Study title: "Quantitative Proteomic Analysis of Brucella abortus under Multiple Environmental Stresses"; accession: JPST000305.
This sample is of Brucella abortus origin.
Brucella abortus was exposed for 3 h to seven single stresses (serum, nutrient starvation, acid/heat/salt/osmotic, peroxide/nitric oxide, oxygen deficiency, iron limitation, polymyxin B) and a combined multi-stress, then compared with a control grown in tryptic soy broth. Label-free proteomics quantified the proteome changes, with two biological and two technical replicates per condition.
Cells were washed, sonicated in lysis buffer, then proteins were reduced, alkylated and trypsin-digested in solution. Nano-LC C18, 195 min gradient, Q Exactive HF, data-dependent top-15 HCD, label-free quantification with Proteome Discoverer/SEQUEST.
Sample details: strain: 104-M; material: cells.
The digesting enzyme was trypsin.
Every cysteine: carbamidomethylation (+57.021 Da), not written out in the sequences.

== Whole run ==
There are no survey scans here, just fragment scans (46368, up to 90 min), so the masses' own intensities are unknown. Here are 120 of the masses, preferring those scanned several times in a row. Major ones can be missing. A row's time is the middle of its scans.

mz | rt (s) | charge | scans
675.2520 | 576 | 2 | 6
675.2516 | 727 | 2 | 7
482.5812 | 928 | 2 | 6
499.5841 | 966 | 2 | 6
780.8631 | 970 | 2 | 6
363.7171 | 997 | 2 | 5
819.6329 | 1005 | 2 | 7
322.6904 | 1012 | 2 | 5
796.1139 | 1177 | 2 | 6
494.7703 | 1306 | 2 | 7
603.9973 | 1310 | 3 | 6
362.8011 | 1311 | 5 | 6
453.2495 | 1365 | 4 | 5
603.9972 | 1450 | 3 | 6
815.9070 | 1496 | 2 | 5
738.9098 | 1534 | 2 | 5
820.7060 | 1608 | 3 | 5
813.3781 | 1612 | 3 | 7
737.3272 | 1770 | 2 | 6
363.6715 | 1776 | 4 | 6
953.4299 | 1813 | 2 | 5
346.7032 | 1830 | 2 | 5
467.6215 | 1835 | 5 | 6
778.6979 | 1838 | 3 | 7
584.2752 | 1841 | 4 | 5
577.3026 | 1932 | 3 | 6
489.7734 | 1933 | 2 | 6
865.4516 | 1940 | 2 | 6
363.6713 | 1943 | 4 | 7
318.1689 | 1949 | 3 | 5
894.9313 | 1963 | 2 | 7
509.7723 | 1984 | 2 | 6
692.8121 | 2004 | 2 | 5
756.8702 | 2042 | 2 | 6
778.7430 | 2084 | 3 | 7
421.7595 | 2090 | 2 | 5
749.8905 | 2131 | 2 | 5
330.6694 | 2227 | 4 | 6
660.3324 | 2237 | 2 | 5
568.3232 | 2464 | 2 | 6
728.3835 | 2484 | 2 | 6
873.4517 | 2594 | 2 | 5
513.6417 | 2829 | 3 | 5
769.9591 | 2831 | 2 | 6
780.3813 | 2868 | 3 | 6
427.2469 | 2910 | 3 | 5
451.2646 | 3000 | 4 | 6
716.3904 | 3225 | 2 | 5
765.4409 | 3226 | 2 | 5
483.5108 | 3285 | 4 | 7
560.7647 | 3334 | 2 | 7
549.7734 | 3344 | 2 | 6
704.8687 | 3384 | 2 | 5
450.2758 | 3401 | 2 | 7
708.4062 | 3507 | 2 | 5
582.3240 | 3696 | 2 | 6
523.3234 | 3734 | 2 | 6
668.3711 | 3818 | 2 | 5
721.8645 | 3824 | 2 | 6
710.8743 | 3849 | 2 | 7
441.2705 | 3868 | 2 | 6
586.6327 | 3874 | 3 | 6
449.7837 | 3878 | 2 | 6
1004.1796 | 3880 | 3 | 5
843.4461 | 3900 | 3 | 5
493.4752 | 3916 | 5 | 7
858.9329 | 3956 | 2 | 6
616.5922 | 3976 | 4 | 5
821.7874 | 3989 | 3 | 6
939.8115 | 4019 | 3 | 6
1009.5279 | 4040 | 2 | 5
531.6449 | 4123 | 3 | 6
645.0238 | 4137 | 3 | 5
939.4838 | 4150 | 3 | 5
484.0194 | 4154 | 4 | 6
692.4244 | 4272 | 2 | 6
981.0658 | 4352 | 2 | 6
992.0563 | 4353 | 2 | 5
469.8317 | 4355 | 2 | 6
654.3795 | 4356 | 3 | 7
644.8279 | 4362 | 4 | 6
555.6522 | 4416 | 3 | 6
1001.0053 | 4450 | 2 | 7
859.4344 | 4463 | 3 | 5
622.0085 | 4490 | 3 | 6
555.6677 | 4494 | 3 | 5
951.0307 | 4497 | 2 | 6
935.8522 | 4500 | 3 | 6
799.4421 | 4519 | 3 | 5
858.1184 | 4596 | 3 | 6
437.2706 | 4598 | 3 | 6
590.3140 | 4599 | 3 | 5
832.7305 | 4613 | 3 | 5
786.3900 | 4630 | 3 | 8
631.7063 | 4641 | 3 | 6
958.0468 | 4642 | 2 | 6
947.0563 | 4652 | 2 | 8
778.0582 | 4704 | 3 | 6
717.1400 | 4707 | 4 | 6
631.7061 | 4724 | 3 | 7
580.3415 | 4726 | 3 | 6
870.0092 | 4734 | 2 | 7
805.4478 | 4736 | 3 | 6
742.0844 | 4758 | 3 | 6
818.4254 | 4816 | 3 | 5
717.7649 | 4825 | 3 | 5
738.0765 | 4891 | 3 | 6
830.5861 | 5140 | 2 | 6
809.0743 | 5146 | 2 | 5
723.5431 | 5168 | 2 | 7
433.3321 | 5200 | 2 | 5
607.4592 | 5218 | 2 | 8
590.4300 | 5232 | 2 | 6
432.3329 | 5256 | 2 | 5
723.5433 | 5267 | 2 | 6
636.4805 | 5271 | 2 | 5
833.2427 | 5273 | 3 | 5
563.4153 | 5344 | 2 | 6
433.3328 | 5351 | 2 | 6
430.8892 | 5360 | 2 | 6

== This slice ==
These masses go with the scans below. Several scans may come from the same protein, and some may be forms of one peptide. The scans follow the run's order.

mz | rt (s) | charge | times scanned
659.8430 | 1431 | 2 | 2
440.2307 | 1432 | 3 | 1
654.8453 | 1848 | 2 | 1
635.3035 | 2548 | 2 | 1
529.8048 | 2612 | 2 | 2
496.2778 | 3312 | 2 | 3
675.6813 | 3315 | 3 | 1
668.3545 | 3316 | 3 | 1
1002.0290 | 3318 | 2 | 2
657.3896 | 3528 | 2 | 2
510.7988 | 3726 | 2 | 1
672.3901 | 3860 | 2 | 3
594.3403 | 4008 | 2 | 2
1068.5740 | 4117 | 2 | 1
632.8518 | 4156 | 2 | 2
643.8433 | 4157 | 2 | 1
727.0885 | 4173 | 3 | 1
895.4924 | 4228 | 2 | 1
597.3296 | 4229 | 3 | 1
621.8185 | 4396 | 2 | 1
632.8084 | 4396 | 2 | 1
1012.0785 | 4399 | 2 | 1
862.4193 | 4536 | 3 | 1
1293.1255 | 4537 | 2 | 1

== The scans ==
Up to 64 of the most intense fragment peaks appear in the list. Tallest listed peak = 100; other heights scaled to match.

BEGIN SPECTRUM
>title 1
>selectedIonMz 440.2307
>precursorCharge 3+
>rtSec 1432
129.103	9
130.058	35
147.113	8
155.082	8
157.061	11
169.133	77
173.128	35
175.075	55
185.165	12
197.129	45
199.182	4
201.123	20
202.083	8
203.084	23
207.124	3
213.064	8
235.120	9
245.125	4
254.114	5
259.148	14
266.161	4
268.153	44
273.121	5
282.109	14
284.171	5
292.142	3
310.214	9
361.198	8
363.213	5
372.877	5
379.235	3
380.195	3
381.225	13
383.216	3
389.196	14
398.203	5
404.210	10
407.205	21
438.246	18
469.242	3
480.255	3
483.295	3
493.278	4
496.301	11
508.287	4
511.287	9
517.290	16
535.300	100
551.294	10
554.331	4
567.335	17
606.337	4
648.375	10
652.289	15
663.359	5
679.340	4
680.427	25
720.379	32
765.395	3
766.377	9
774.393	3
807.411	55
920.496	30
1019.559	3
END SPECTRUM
Candidates, best first: {"DSPVLSGGAPGPHK": "99%"}
Fragment annotation:
m/z 535.30: y5
m/z 807.41: y9
m/z 268.15: y5 2+
m/z 720.38: y8
m/z 920.50: y10
m/z 438.25: y4
m/z 389.20: internal PGPH
m/z 282.11: b3-H2O
m/z 381.23: y3
m/z 404.21: y9 2+
m/z 129.10: y1-H2O
m/z 310.21: internal PVL
m/z 766.38: b9-H2O
m/z 511.29: internal PVLSGG
m/z 147.11: y1
m/z 202.08: internal SGG
m/z 284.17: y2
m/z 273.12: internal SGGA
m/z 663.36: y7
m/z 363.21: y3-H2O
m/z 372.88: y12 3+
m/z 606.34: y6
m/z 266.16: y2-H2O
m/z 292.14: internal GPH
m/z 1019.56: y11

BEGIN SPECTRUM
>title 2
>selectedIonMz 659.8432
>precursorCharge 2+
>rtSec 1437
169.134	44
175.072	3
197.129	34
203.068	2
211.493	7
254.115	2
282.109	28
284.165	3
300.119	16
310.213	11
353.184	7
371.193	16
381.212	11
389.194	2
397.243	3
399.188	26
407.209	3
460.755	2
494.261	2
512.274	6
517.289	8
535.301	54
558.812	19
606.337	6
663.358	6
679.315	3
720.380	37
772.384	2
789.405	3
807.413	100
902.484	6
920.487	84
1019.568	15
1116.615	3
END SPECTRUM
Same neutral mass as scan 1, at another charge and at about the same time. Shared peaks include scan 1's y5, y6, y7, y8, y9, y10 and y11.
Candidates, best first: {"DSPVLSGGAPGPHK": "99%"}
Fragment annotation:
m/z 807.41: y9
m/z 920.49: y10
m/z 535.30: y5
m/z 169.13: internal PV-CO
m/z 720.38: y8
m/z 197.13: internal PV
m/z 282.11: b3-H2O
m/z 399.19: b4
m/z 558.81: y12 2+
m/z 371.19: a4
m/z 300.12: b3
m/z 1019.57: y11
m/z 310.21: internal PVL
m/z 902.48: y10-H2O
m/z 512.27: b5
m/z 663.36: y7
m/z 606.34: y6
m/z 789.41: y9-H2O
m/z 175.07: a2
m/z 1116.62: y12
m/z 397.24: internal SPVL
m/z 389.19: internal PGPH
m/z 494.26: b5-H2O
m/z 460.76: y10 2+
m/z 203.07: b2

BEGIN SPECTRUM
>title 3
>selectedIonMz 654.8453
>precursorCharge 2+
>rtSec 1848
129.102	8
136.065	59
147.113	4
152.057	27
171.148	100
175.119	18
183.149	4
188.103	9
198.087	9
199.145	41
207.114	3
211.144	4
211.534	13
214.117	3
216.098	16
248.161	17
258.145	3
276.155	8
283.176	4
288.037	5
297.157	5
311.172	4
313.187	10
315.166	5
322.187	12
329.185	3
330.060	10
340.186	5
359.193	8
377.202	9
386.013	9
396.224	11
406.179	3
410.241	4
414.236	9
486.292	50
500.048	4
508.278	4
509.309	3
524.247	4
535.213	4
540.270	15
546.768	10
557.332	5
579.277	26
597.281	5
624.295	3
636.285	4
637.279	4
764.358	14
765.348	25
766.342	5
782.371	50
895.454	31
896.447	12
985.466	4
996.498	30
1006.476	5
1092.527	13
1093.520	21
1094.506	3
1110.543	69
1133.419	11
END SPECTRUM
Candidates, best first: {"VVNTIQNYETK": "99%"}
Fragment annotation:
m/z 171.15: a2
m/z 1110.54: y9
m/z 782.37: y6
m/z 199.15: b2
m/z 895.45: y7
m/z 996.50: y8
m/z 765.35: y6-NH3
m/z 1093.52: y9-NH3
m/z 248.16: y2
m/z 216.10: internal NT
m/z 540.27: y4
m/z 764.36: y6-H2O
m/z 1092.53: y9-H2O
m/z 396.22: b4-H2O
m/z 546.77: y9-H2O 2+
m/z 313.19: b3
m/z 188.10: internal NT-CO
m/z 377.20: y3
m/z 198.09: internal NT-H2O
m/z 414.24: b4
m/z 129.10: y1-H2O
m/z 359.19: y3-H2O
m/z 315.17: internal VNT
m/z 297.16: internal VNT-H2O
m/z 147.11: y1
m/z 637.28: y5-NH3
m/z 535.21: internal QNYE
m/z 214.12: internal VN
m/z 509.31: b5-H2O

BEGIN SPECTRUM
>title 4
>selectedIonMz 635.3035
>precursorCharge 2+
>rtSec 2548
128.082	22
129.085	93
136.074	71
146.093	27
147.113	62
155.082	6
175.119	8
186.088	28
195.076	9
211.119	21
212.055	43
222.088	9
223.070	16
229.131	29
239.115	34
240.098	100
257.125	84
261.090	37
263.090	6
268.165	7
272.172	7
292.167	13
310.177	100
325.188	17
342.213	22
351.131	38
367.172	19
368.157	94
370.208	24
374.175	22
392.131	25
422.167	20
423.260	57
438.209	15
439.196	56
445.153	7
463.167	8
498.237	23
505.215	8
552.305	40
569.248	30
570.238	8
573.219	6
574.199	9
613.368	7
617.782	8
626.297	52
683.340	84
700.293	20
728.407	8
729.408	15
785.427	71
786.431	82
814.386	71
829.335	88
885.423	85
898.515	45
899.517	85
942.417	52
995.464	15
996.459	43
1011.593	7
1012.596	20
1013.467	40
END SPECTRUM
Candidates, best first: {"QQQAMMELYK": "99%"}
Fragment annotation:
m/z 310.18: y2
m/z 240.10: b2-NH3
m/z 368.16: b3-NH3
m/z 829.34: b7-H2O
m/z 885.42: y7
m/z 257.13: b2
m/z 683.34: y5
m/z 814.39: y6
m/z 136.07: imm. Y
m/z 147.11: y1
m/z 423.26: y3
m/z 439.20: b4-NH3
m/z 942.42: b8-H2O
m/z 626.30: precursor-H2O 2+
m/z 996.46: y8-NH3
m/z 552.31: y4
m/z 261.09: internal ME
m/z 239.12: b2-H2O
m/z 569.25: b5-H2O
m/z 229.13: a2
m/z 392.13: internal MME
m/z 498.24: y8-H2O 2+
m/z 374.18: internal MEL
m/z 700.29: b6-H2O
m/z 367.17: b3-H2O
m/z 995.46: y8-H2O
m/z 438.21: b4-H2O
m/z 292.17: y2-H2O
m/z 463.17: internal AMME
m/z 570.24: b5-NH3
m/z 505.22: internal MMEL
m/z 263.09: internal MM

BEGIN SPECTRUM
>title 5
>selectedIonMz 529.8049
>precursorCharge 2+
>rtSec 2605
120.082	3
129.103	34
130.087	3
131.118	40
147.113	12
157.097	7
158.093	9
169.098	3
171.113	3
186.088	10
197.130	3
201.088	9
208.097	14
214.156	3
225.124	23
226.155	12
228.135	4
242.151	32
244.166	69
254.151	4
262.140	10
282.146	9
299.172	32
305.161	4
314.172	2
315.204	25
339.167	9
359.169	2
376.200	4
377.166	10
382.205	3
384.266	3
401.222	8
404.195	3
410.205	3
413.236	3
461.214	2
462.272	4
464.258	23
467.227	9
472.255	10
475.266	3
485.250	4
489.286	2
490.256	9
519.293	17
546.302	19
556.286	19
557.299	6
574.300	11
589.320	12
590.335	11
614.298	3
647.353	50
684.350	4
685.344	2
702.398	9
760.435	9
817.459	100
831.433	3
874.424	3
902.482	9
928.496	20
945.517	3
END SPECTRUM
Candidates, best first: {"IQGLGAGFAPK": "99%"}
Fragment annotation:
m/z 817.46: y9
m/z 244.17: y2
m/z 647.35: y7
m/z 129.10: y1-H2O
m/z 299.17: b3
m/z 242.15: b2
m/z 315.20: y3
m/z 225.12: b2-NH3
m/z 928.50: y10-NH3
m/z 519.29: y5
m/z 226.16: y2-H2O
m/z 147.11: y1
m/z 590.34: y6
m/z 186.09: internal QG
m/z 760.44: y8
m/z 158.09: internal QG-CO
m/z 282.15: b3-NH3
m/z 462.27: y4
m/z 214.16: a2
m/z 130.09: y1-NH3
m/z 120.08: imm. F
m/z 169.10: internal AP
m/z 945.52: y10
m/z 171.11: internal GL
Likely co-fragmented peptide: GVAEIVIDDK, 2+, precursor 529.79. Ions: b2 157.10, b3 228.14, y2 262.14, y3 377.17, y4 490.26, y5 589.32, y8 902.48

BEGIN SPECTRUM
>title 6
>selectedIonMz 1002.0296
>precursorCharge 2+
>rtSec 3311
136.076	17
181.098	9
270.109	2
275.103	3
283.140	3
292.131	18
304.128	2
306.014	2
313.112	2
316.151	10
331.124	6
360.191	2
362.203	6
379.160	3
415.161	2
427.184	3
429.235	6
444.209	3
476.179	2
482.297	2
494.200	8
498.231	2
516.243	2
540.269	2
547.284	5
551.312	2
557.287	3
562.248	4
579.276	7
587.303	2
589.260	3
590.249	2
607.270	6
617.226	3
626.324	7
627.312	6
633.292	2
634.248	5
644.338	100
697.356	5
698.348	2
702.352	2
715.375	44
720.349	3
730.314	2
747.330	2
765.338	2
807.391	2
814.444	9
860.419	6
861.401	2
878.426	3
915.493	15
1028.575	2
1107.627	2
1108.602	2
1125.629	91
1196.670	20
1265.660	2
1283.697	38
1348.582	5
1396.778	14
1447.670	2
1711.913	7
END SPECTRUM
Candidates, best first: {"YQSDLLSAPLTVAPGQSQK": "99%"}
Fragment annotation:
m/z 644.34: y6
m/z 1125.63: y11
m/z 715.38: y7
m/z 1283.70: y13
m/z 1196.67: y12
m/z 292.13: b2
m/z 136.08: imm. Y
m/z 915.49: y9
m/z 1396.78: y14
m/z 316.15: internal SDL
m/z 814.44: y8
m/z 626.32: y6-H2O
m/z 579.28: a5
m/z 1711.91: y17
m/z 331.12: internal QSD
m/z 429.24: internal SDLL
m/z 607.27: b5
m/z 627.31: y6-NH3
m/z 860.42: b8-H2O
m/z 362.20: y3
m/z 697.36: y7-H2O
m/z 547.28: y5
m/z 589.26: b5-H2O
m/z 275.10: b2-NH3
m/z 878.43: b8
m/z 720.35: b6
m/z 283.14: internal PGQ
m/z 379.16: b3
m/z 444.21: internal QSDL
m/z 476.18: b4-H2O
m/z 807.39: b7
m/z 590.25: b5-NH3
m/z 482.30: internal PLTVA
m/z 1028.58: y10
m/z 1107.63: y11-H2O
m/z 498.23: internal PGQSQ
m/z 861.40: b8-NH3
m/z 1108.60: y11-NH3
m/z 698.35: y7-NH3
m/z 702.35: b6-H2O

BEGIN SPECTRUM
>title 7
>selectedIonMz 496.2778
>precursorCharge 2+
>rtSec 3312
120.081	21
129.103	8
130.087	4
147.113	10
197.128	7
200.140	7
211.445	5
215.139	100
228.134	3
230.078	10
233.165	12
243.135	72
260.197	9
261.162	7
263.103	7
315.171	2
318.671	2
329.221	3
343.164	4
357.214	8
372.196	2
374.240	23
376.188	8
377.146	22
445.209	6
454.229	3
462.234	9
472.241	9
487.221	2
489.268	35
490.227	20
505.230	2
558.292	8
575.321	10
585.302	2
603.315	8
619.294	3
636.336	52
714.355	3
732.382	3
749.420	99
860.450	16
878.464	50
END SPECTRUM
Candidates, best first: {"IELFDNLK": "99%"}
Fragment annotation:
m/z 215.14: a2
m/z 749.42: y6
m/z 243.14: b2
m/z 636.34: y5
m/z 878.46: y7
m/z 489.27: y4
m/z 374.24: y3
m/z 377.15: internal FDN
m/z 120.08: imm. F
m/z 490.23: internal LFDN
m/z 860.45: y7-H2O
m/z 233.17: internal LF-CO
m/z 147.11: y1
m/z 230.08: internal DN
m/z 472.24: y4-NH3
m/z 260.20: y2
m/z 376.19: internal LFD
m/z 357.21: y3-NH3
m/z 129.10: y1-H2O
m/z 200.14: internal NL-CO
m/z 263.10: internal FD
m/z 261.16: internal LF
m/z 130.09: y1-NH3
m/z 343.16: internal DNL
m/z 228.13: internal NL
m/z 505.23: internal ELFD
m/z 318.67: y5 2+

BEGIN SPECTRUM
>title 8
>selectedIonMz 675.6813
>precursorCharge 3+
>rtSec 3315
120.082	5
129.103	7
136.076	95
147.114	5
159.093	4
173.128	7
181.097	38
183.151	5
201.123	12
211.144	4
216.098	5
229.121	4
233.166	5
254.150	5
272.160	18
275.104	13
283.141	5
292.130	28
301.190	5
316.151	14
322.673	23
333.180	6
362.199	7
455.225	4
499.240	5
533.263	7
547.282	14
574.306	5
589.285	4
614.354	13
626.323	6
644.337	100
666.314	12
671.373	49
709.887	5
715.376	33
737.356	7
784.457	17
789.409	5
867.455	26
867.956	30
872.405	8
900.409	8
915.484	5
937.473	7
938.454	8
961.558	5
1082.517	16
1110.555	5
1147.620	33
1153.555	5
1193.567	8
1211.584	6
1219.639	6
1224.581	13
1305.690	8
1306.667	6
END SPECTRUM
Candidates, best first: no peptide assigned

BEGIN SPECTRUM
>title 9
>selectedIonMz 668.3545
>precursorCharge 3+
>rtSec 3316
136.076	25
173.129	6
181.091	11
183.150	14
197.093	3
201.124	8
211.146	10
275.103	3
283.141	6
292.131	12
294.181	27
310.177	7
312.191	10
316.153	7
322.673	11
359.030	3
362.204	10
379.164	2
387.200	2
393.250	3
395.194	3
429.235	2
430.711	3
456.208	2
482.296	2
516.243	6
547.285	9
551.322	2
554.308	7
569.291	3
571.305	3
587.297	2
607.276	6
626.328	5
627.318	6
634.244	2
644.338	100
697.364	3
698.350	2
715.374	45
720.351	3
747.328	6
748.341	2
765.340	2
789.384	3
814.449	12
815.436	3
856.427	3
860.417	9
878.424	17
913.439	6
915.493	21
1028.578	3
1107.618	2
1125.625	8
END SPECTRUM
The same neutral mass as scan 6, in a different charge state and at about the same time. Shared peaks include scan 6's y3, y5, y6, y7, y8, y9, y10 and y11.
Candidates, best first: {"YQSDLLSAPLTVAPGQSQK": "99%"}
Fragment annotation:
m/z 644.34: y6
m/z 715.37: y7
m/z 294.18: internal PLT-H2O
m/z 136.08: imm. Y
m/z 915.49: y9
m/z 878.42: b8
m/z 183.15: internal PL-CO
m/z 292.13: b2
m/z 814.45: y8
m/z 322.67: y6 2+
m/z 211.15: internal PL
m/z 312.19: internal PLT
m/z 362.20: y3
m/z 860.42: b8-H2O
m/z 547.29: y5
m/z 201.12: internal LS
m/z 1125.63: y11
m/z 316.15: internal SDL
m/z 554.31: y11-H2O 2+
m/z 283.14: internal PGQ
m/z 627.32: y6-NH3
m/z 173.13: internal LS-CO
m/z 607.28: b5
m/z 626.33: y6-H2O
m/z 1028.58: y10
m/z 697.36: y7-H2O
m/z 789.38: b7-H2O
m/z 720.35: b6
m/z 275.10: b2-NH3
m/z 698.35: y7-NH3
m/z 1107.62: y11-H2O
m/z 429.24: internal SDLL
m/z 482.30: internal PLTVA
m/z 379.16: b3

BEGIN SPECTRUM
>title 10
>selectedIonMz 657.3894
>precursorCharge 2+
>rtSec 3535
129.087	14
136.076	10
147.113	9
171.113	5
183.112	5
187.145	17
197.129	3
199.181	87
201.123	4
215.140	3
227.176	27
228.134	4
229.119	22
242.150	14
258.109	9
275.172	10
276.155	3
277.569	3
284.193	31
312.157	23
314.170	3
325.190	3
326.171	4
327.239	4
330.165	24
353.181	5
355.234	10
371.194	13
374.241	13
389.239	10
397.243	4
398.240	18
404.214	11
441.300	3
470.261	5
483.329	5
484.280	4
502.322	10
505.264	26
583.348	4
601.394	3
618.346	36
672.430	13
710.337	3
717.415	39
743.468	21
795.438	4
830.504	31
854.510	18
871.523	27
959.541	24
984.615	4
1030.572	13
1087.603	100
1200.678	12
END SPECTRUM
Candidates, best first: {"LLGAELVLTEGAK": "99%"}
Fragment annotation:
m/z 1087.60: y11
m/z 199.18: a2
m/z 717.42: y7
m/z 618.35: y6
m/z 830.50: y8
m/z 284.19: b3
m/z 227.18: b2
m/z 505.26: y5
m/z 959.54: y9
m/z 187.15: internal LT-CO
m/z 242.15: internal LGA
m/z 1030.57: y10
m/z 371.19: internal LGAE
m/z 1200.68: y12
m/z 404.21: y4
m/z 355.23: b4
m/z 275.17: y3
m/z 258.11: internal GAE
m/z 147.11: y1
m/z 171.11: internal LG
m/z 484.28: b5
m/z 327.24: a4
m/z 201.12: y2-NH3
m/z 197.13: internal LT-H2O
m/z 215.14: internal LT
m/z 314.17: internal AEL
Likely co-fragmented peptide: LDTIQAAVLLEK, 2+, precursor 657.39. Ions: b2 229.12, y2 276.16, b3 330.17, y3 389.24, y4 502.32, y5 601.39, y6 672.43, y7 743.47, y8 871.52, y9 984.62

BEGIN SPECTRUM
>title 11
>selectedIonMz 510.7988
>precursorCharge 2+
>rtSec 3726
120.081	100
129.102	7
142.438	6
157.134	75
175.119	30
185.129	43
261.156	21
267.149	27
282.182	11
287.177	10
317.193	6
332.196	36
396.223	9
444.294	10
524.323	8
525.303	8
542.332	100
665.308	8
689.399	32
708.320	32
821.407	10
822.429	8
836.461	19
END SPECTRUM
Candidates, best first: {"ALFFPLANK": "99%"}
Fragment annotation:
m/z 120.08: imm. F
m/z 542.33: y5
m/z 157.13: a2
m/z 185.13: b2
m/z 332.20: b3
m/z 689.40: b6
m/z 261.16: y2
m/z 836.46: y7
m/z 282.18: internal PLA
m/z 396.22: internal PLAN
m/z 525.30: y5-NH3
m/z 129.10: y1-H2O

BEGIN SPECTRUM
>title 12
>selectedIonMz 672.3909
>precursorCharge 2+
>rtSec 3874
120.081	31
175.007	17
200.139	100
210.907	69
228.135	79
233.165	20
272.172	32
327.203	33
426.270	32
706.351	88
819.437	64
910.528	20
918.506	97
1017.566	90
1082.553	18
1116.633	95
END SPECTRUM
Candidates, best first: {"NIVVVIPSFAER": "90%"}
Fragment annotation:
m/z 200.14: a2
m/z 918.51: y8
m/z 1116.63: y10
m/z 1017.57: y9
m/z 706.35: y6
m/z 228.14: b2
m/z 819.44: y7
m/z 327.20: b3
m/z 426.27: b4
m/z 120.08: imm. F

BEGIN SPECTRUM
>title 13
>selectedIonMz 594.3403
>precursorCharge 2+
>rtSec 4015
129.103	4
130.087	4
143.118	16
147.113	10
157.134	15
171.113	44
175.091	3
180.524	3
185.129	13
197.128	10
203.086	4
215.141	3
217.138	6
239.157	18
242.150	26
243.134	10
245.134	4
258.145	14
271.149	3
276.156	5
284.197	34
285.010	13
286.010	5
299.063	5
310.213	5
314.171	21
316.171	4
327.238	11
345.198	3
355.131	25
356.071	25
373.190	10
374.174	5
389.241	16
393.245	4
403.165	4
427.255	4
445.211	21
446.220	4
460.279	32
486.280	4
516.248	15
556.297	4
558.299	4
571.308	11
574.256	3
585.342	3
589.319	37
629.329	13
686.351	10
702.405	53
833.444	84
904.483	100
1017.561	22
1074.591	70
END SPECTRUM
Candidates, best first: {"IGLAMIEALEK": "99%"}
Fragment annotation:
m/z 904.48: y8
m/z 833.44: y7
m/z 1074.59: y10
m/z 702.41: y6
m/z 171.11: b2
m/z 589.32: y5
m/z 284.20: b3
m/z 460.28: y4
m/z 242.15: internal GLA
m/z 1017.56: y9
m/z 445.21: internal AMIE
m/z 314.17: internal IEA
m/z 143.12: a2
m/z 389.24: y3
m/z 157.13: internal LA-CO
m/z 258.15: y2-H2O
m/z 185.13: internal LA
m/z 571.31: y5-H2O
m/z 147.11: y1
m/z 373.19: internal GLAM
m/z 243.13: internal IE
m/z 217.14: internal MI-CO
m/z 374.17: internal MIE
m/z 276.16: y2
m/z 130.09: y1-NH3
m/z 245.13: internal MI
m/z 203.09: internal AM
m/z 486.28: b5
m/z 427.26: internal IEAL
m/z 129.10: y1-H2O
m/z 316.17: internal LAM
m/z 215.14: internal IE-CO
m/z 175.09: internal AM-CO

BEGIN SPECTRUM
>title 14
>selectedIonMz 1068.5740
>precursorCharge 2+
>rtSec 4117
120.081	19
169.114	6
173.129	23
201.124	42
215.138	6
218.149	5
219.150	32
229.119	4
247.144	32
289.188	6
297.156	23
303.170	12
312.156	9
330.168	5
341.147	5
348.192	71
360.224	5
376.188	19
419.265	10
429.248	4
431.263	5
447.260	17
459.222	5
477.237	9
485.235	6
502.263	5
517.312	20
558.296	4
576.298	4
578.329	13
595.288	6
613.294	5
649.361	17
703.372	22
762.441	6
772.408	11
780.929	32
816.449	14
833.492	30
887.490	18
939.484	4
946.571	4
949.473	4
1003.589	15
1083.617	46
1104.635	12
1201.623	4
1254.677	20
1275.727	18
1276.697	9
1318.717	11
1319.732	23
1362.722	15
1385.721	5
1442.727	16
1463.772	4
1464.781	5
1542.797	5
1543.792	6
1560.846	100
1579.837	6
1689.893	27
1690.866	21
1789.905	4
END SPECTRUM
Candidates, best first: {"TVFVEPTSGNTGIALAFAAAAK": "99%"}
Fragment annotation:
m/z 1560.85: y17
m/z 348.19: b3
m/z 201.12: b2
m/z 780.93: y17 2+
m/z 247.14: internal VF
m/z 219.15: internal VF-CO
m/z 833.49: y9
m/z 1689.89: y18
m/z 173.13: a2
m/z 120.08: imm. F
m/z 376.19: internal FVE
m/z 1275.73: y14
m/z 649.36: y7
m/z 447.26: b4
m/z 1003.59: y11
m/z 1362.72: y15
m/z 816.45: y9-NH3
m/z 578.33: y6
m/z 1104.64: y12
m/z 772.41: y17-NH3 2+
m/z 419.27: a4
m/z 289.19: y3
m/z 762.44: y8
m/z 1543.79: y17-NH3
m/z 360.22: y4
m/z 431.26: y5
m/z 218.15: y2
m/z 1542.80: y17-H2O
m/z 1464.78: y16 isotope
m/z 558.30: b5-H2O
m/z 946.57: y10
m/z 576.30: b5
m/z 429.25: b4-H2O
m/z 229.12: internal VE
m/z 1463.77: y16
Likely co-fragmented peptide: TSQPAQPAPAPGADLCAQGMGNPVAIADALSAR, 3+, precursor 1068.53. Ions: b5 485.24, y5 517.31, b6 613.29, y7 703.37, y9 887.49, b10 949.47, y11 1083.62, y13 1254.68, y14 1385.72

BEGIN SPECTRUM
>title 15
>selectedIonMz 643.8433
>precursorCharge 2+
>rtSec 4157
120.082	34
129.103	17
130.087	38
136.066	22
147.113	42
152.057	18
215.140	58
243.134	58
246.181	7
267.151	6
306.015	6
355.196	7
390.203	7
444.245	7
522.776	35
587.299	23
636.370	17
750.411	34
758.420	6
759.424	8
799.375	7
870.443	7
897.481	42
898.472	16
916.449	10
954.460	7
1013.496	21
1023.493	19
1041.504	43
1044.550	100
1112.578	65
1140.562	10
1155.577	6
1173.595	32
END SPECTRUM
Candidates, best first: not identified

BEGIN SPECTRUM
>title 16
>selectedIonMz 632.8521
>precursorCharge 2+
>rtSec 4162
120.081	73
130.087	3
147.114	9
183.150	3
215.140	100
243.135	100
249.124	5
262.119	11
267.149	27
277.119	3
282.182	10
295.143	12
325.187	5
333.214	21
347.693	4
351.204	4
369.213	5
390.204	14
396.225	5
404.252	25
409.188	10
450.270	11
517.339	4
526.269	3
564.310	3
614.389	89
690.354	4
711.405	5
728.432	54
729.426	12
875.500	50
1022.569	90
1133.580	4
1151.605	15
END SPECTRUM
Candidates, best first: {"LEFFNPLASVK": "99%"}
Fragment annotation:
m/z 243.14: b2
m/z 215.14: a2
m/z 1022.57: y9
m/z 614.39: y6
m/z 120.08: imm. F
m/z 728.43: y7
m/z 875.50: y8
m/z 267.15: internal FF-CO
m/z 404.25: y4
m/z 333.21: y3
m/z 1151.61: y10
m/z 390.20: b3
m/z 295.14: internal FF
m/z 262.12: internal FN
m/z 282.18: internal PLA
m/z 409.19: internal FFN
m/z 147.11: y1
m/z 325.19: internal NPL
m/z 369.21: internal PLAS
m/z 711.41: y7-NH3
m/z 396.23: internal NPLA
m/z 249.12: internal EF-CO
m/z 517.34: y5
m/z 277.12: internal EF
m/z 130.09: y1-NH3

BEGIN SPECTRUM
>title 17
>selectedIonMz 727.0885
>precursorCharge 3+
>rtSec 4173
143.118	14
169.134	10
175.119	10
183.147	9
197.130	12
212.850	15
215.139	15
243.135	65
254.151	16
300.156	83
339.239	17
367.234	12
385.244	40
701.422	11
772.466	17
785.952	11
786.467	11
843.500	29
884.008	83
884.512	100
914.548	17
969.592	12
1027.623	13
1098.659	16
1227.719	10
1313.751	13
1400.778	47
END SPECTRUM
Candidates, best first: {"LEGIPVGISSGAALAAAIEVGKR": "99%"}
Fragment annotation:
m/z 884.51: y19 2+ isotope
m/z 300.16: b3
m/z 884.01: y19 2+
m/z 243.14: b2
m/z 1400.78: y15
m/z 843.50: y8
m/z 914.55: y9
m/z 772.47: y7
m/z 254.15: internal PVG
m/z 1098.66: y11
m/z 215.14: a2
m/z 1027.62: y10
m/z 1313.75: y14
m/z 197.13: internal PV
m/z 367.23: internal GIPV
m/z 701.42: y6
m/z 785.95: y17 2+
m/z 175.12: y1
m/z 169.13: internal PV-CO

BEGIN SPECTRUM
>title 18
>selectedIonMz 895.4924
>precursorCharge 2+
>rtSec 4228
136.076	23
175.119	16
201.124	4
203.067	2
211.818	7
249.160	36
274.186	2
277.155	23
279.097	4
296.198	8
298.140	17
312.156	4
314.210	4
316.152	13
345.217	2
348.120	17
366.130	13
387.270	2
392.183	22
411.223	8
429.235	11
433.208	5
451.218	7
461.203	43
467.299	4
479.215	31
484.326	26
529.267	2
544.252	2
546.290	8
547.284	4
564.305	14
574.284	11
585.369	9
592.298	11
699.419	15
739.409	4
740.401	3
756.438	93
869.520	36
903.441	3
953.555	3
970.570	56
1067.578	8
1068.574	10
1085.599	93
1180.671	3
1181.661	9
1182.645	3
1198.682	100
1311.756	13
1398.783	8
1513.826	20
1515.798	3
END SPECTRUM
Candidates, best first: {"IYDSILDTIGNTPLVR": "99%"}
Fragment annotation:
m/z 1198.68: y11
m/z 1085.60: y10
m/z 756.44: y7
m/z 970.57: y9
m/z 461.20: b4-H2O
m/z 869.52: y8
m/z 249.16: a2
m/z 479.22: b4
m/z 484.33: y4
m/z 277.16: b2
m/z 136.08: imm. Y
m/z 392.18: b3
m/z 1513.83: y14
m/z 298.14: internal DSI-H2O
m/z 348.12: internal YDS-H2O
m/z 175.12: y1
m/z 699.42: y6
m/z 564.31: a5
m/z 316.15: internal DSI
m/z 366.13: internal YDS
m/z 1311.76: y12
m/z 592.30: b5
m/z 429.24: internal DSIL
m/z 574.28: b5-H2O
m/z 1068.57: y10-NH3
m/z 585.37: y5
m/z 1181.66: y11-NH3
m/z 1067.58: y10-H2O
m/z 296.20: internal SIL-H2O
m/z 451.22: a4
m/z 467.30: y4-NH3
m/z 739.41: y7-NH3
m/z 201.12: internal SI
m/z 314.21: internal SIL
m/z 279.10: internal YD
m/z 903.44: b8-H2O
m/z 1180.67: y11-H2O
m/z 387.27: y3
m/z 274.19: y2
m/z 203.07: internal DS

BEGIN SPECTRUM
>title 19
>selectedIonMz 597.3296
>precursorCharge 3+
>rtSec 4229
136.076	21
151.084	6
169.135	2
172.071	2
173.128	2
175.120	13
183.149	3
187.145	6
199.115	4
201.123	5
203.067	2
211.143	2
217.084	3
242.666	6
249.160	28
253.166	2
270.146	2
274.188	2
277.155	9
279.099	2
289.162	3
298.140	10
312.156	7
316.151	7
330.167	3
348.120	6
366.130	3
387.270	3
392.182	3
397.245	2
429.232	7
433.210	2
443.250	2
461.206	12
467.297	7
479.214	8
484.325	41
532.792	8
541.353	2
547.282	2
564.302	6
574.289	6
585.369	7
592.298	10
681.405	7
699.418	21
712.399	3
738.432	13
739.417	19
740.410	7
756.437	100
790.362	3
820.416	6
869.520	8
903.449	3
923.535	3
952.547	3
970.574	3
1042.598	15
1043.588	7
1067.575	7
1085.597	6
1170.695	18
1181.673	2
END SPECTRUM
The same neutral mass as scan 18, in a different charge state and at about the same time. Recurring here: scan 18's y3, y4, y5, y6, y7, y8, y9 and y10.
Candidates, best first: {"IYDSILDTIGNTPLVR": "99%"}
Fragment annotation:
m/z 756.44: y7
m/z 484.33: y4
m/z 249.16: a2
m/z 136.08: imm. Y
m/z 699.42: y6
m/z 739.42: y7-NH3
m/z 175.12: y1
m/z 738.43: y7-H2O
m/z 461.21: b4-H2O
m/z 592.30: b5
m/z 298.14: internal DSI-H2O
m/z 277.16: b2
m/z 869.52: y8
m/z 479.21: b4
m/z 585.37: y5
m/z 316.15: internal DSI
m/z 429.23: internal DSIL
m/z 681.41: y6-H2O
m/z 312.16: internal LDT-H2O
m/z 467.30: y4-NH3
m/z 564.30: a5
m/z 574.29: b5-H2O
m/z 348.12: internal YDS-H2O
m/z 242.67: y4 2+
m/z 820.42: b7
m/z 1085.60: y10
m/z 201.12: internal SI
m/z 330.17: internal LDT
m/z 366.13: internal YDS
m/z 392.18: b3
m/z 387.27: y3
m/z 970.57: y9
m/z 217.08: internal DT
m/z 903.45: b8-H2O
m/z 183.15: internal PL-CO
m/z 211.14: internal PL
m/z 279.10: internal YD
m/z 173.13: internal SI-CO
m/z 203.07: internal DS
m/z 443.25: internal ILDT
m/z 172.07: internal GN
m/z 274.19: y2

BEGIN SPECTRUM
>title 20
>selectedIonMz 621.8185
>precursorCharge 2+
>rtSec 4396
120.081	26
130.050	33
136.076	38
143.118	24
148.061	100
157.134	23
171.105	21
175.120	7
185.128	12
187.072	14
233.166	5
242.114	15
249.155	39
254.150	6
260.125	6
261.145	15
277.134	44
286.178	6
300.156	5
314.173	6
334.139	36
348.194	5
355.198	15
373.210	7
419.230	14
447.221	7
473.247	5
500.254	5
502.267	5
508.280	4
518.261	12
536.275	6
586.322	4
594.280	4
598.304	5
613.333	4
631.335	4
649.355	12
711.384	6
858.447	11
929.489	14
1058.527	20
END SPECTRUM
Candidates, best first: {"YLSTALFEGLE": "80%", "something else": "20%"}
Fragment annotation:
m/z 148.06: y1
m/z 136.08: imm. Y
m/z 334.14: internal FEG
m/z 130.05: y1-H2O
m/z 120.08: imm. F
m/z 261.15: y2
m/z 242.11: internal STA-H2O
m/z 187.07: internal EG
m/z 649.36: b6
m/z 518.26: b5-H2O
m/z 447.22: b4-H2O
m/z 373.21: internal LSTA
m/z 536.28: b5
m/z 286.18: internal TAL
m/z 260.13: internal STA
m/z 300.16: y3-H2O
m/z 594.28: y5
m/z 508.28: a5
Likely co-fragmented peptide: AIEAFLFFER, 2+, precursor 621.83. Ions: y1 175.12, b2 185.13, b3 314.17, y4 598.30, y5 711.38, y7 929.49

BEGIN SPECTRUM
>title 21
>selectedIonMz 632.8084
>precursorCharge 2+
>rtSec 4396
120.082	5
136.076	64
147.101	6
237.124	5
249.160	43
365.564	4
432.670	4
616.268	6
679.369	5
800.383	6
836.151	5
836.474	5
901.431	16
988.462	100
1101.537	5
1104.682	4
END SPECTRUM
Candidates, best first: {"YLSTALFEGLE plus a sodium ion in place of a proton (+21.982 Da), site not determined": "90%"}
Fragment annotation:
m/z 988.46: y9
m/z 136.08: imm. Y
m/z 249.16: a2
m/z 901.43: y8
m/z 800.38: y7
m/z 1101.54: y10
m/z 120.08: imm. F

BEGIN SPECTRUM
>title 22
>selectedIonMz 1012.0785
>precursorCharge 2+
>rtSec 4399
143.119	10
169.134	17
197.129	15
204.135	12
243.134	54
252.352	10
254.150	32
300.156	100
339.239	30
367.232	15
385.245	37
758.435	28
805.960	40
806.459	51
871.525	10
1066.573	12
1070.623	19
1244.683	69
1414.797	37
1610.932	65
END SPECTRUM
Compared with scan 17, this peptide measures about 156.10 Da lighter. The peaks in common include scan 17's b2 and b3. Moved by the same mass, divided by the ion's charge: that scan's y9 to 758.44 (y8 here), y10 to 871.53 (y9 here), y15 to 1244.68 (y14 here), y19 2+ to 805.96 (y18 2+ here).
Candidates, best first: {"LEGIPVGISSGAALAAAIEVGK": "90%"}
Fragment annotation:
m/z 300.16: b3
m/z 1244.68: y14
m/z 1610.93: y18
m/z 243.13: b2
m/z 806.46: y18 2+ isotope
m/z 805.96: y18 2+
m/z 1414.80: y16
m/z 254.15: internal PVG
m/z 758.44: y8
m/z 1070.62: y12
m/z 169.13: internal PV-CO
m/z 197.13: internal PV
m/z 367.23: internal GIPV
m/z 204.14: y2
m/z 871.53: y9

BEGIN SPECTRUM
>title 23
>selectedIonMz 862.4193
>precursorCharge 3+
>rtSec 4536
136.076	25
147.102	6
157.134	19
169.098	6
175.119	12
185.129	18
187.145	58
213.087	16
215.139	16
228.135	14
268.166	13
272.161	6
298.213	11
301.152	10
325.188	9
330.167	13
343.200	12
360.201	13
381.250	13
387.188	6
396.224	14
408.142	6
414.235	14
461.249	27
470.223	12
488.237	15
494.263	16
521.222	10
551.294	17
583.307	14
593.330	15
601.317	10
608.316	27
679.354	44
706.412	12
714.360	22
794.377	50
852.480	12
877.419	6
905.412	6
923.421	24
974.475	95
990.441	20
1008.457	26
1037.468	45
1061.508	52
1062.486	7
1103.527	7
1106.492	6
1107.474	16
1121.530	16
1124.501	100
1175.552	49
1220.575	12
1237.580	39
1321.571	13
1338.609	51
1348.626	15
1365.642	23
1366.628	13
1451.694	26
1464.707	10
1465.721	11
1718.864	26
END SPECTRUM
Candidates, best first: {"TLDTGIYDEIVQISNEDAFTNAR": "98%"}
Fragment annotation:
m/z 1124.50: y10
m/z 187.15: a2
m/z 794.38: y7
m/z 1037.47: y9
m/z 679.35: y6
m/z 1237.58: y11
m/z 461.25: y4
m/z 608.32: y5
m/z 1008.46: b9
m/z 136.08: imm. Y
m/z 923.42: y8
m/z 1365.64: y12
m/z 990.44: b9-H2O
m/z 1107.47: y10-NH3
m/z 215.14: b2
m/z 1121.53: b10
m/z 488.24: b5
m/z 1348.63: y12-NH3
m/z 583.31: b6-H2O
m/z 228.14: internal VQ
m/z 330.17: b3
m/z 360.20: y3
m/z 470.22: b5-H2O
m/z 175.12: y1
m/z 1465.72: y13 isotope
m/z 1464.71: y13
m/z 601.32: b6
m/z 521.22: internal IYDE
m/z 1103.53: b10-H2O
m/z 905.41: y8-H2O
m/z 387.19: internal LDTG
m/z 408.14: internal YDE
m/z 1106.49: y10-H2O
m/z 272.16: internal TGI

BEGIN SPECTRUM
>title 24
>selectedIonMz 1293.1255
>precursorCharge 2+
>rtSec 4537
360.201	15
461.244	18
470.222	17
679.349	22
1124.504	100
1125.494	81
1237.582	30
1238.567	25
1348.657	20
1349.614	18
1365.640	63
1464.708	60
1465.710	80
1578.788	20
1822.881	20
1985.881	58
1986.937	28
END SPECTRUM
The same neutral mass as scan 23, at another charge and at about the same time. Recurring here: that scan's y3, y4, y6, y10, y11, y12 and y13.
Candidates, best first: {"TLDTGIYDEIVQISNEDAFTNAR": "90%"}
Fragment annotation:
m/z 1124.50: y10
m/z 1465.71: y13 isotope
m/z 1365.64: y12
m/z 1464.71: y13
m/z 1237.58: y11
m/z 679.35: y6
m/z 1348.66: b12
m/z 461.24: y4
m/z 470.22: b5-H2O
m/z 360.20: y3

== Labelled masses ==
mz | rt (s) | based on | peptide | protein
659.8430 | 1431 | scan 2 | DSPVLSGGAPGPHK | cysteine synthase (Q2YLV2)
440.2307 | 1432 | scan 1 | DSPVLSGGAPGPHK | cysteine synthase (Q2YLV2)
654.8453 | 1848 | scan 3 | VVNTIQNYETK | yidC
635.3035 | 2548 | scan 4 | QQQAMMELYK | yidC
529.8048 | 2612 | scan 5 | IQGLGAGFAPK | cysteine synthase (Q2YLV2)
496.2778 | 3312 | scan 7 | IELFDNLK | yidC
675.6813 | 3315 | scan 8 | unlabelled | -
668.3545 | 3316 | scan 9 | YQSDLLSAPLTVAPGQSQK | yidC
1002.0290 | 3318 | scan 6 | YQSDLLSAPLTVAPGQSQK | yidC
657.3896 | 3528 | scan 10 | LLGAELVLTEGAK | cysteine synthase (Q2YLV2)
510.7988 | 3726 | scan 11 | ALFFPLANK | yidC
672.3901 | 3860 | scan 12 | NIVVVIPSFAER | cysteine synthase (Q2YLV2)
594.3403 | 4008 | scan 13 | IGLAMIEALEK | cysteine synthase (Q2YLV2)
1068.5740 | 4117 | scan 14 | TVFVEPTSGNTGIALAFAAAAK | cysteine synthase (Q2YLV2)
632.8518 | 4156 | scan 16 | LEFFNPLASVK | cysteine synthase (Q2YLV2)
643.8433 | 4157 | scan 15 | unlabelled | -
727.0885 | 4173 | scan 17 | LEGIPVGISSGAALAAAIEVGKR | cysteine synthase (Q2YLV2)
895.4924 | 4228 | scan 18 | IYDSILDTIGNTPLVR | cysteine synthase (Q2YLV2)
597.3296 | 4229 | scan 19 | IYDSILDTIGNTPLVR | cysteine synthase (Q2YLV2)
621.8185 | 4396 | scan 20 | YLSTALFEGLE (uncertain) | cysteine synthase (Q2YLV2), if the peptide is right
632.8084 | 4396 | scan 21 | YLSTALFEGLE with a sodium ion in place of a proton (+21.982 Da) (unlocalised) | cysteine synthase (Q2YLV2)
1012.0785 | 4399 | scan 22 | LEGIPVGISSGAALAAAIEVGK | cysteine synthase (Q2YLV2)
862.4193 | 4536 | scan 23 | TLDTGIYDEIVQISNEDAFTNAR | cysteine synthase (Q2YLV2)
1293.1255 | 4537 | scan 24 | TLDTGIYDEIVQISNEDAFTNAR | cysteine synthase (Q2YLV2)

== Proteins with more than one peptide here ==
- Scans 1, 2, 5, 10, 12, 13, 14, 16, 17, 18, 19, 21, 22, 23 and 24: 12 peptides of cysteine synthase (BAB1_1968, Q2YLV2). These scans cover residues 18-33, 51-61, 64-74, 83-104, 126-138, 222-269, 274-296 and 303-325 of its 325 residues. Scan 20 may belong here too.
- Scans 3, 4, 6, 7, 9 and 11: 5 peptides of Membrane protein insertase YidC (yidC, Q576U0). These scans cover residues 313-331, 342-352, 401-409, 438-447 and 591-598 of its 610 residues.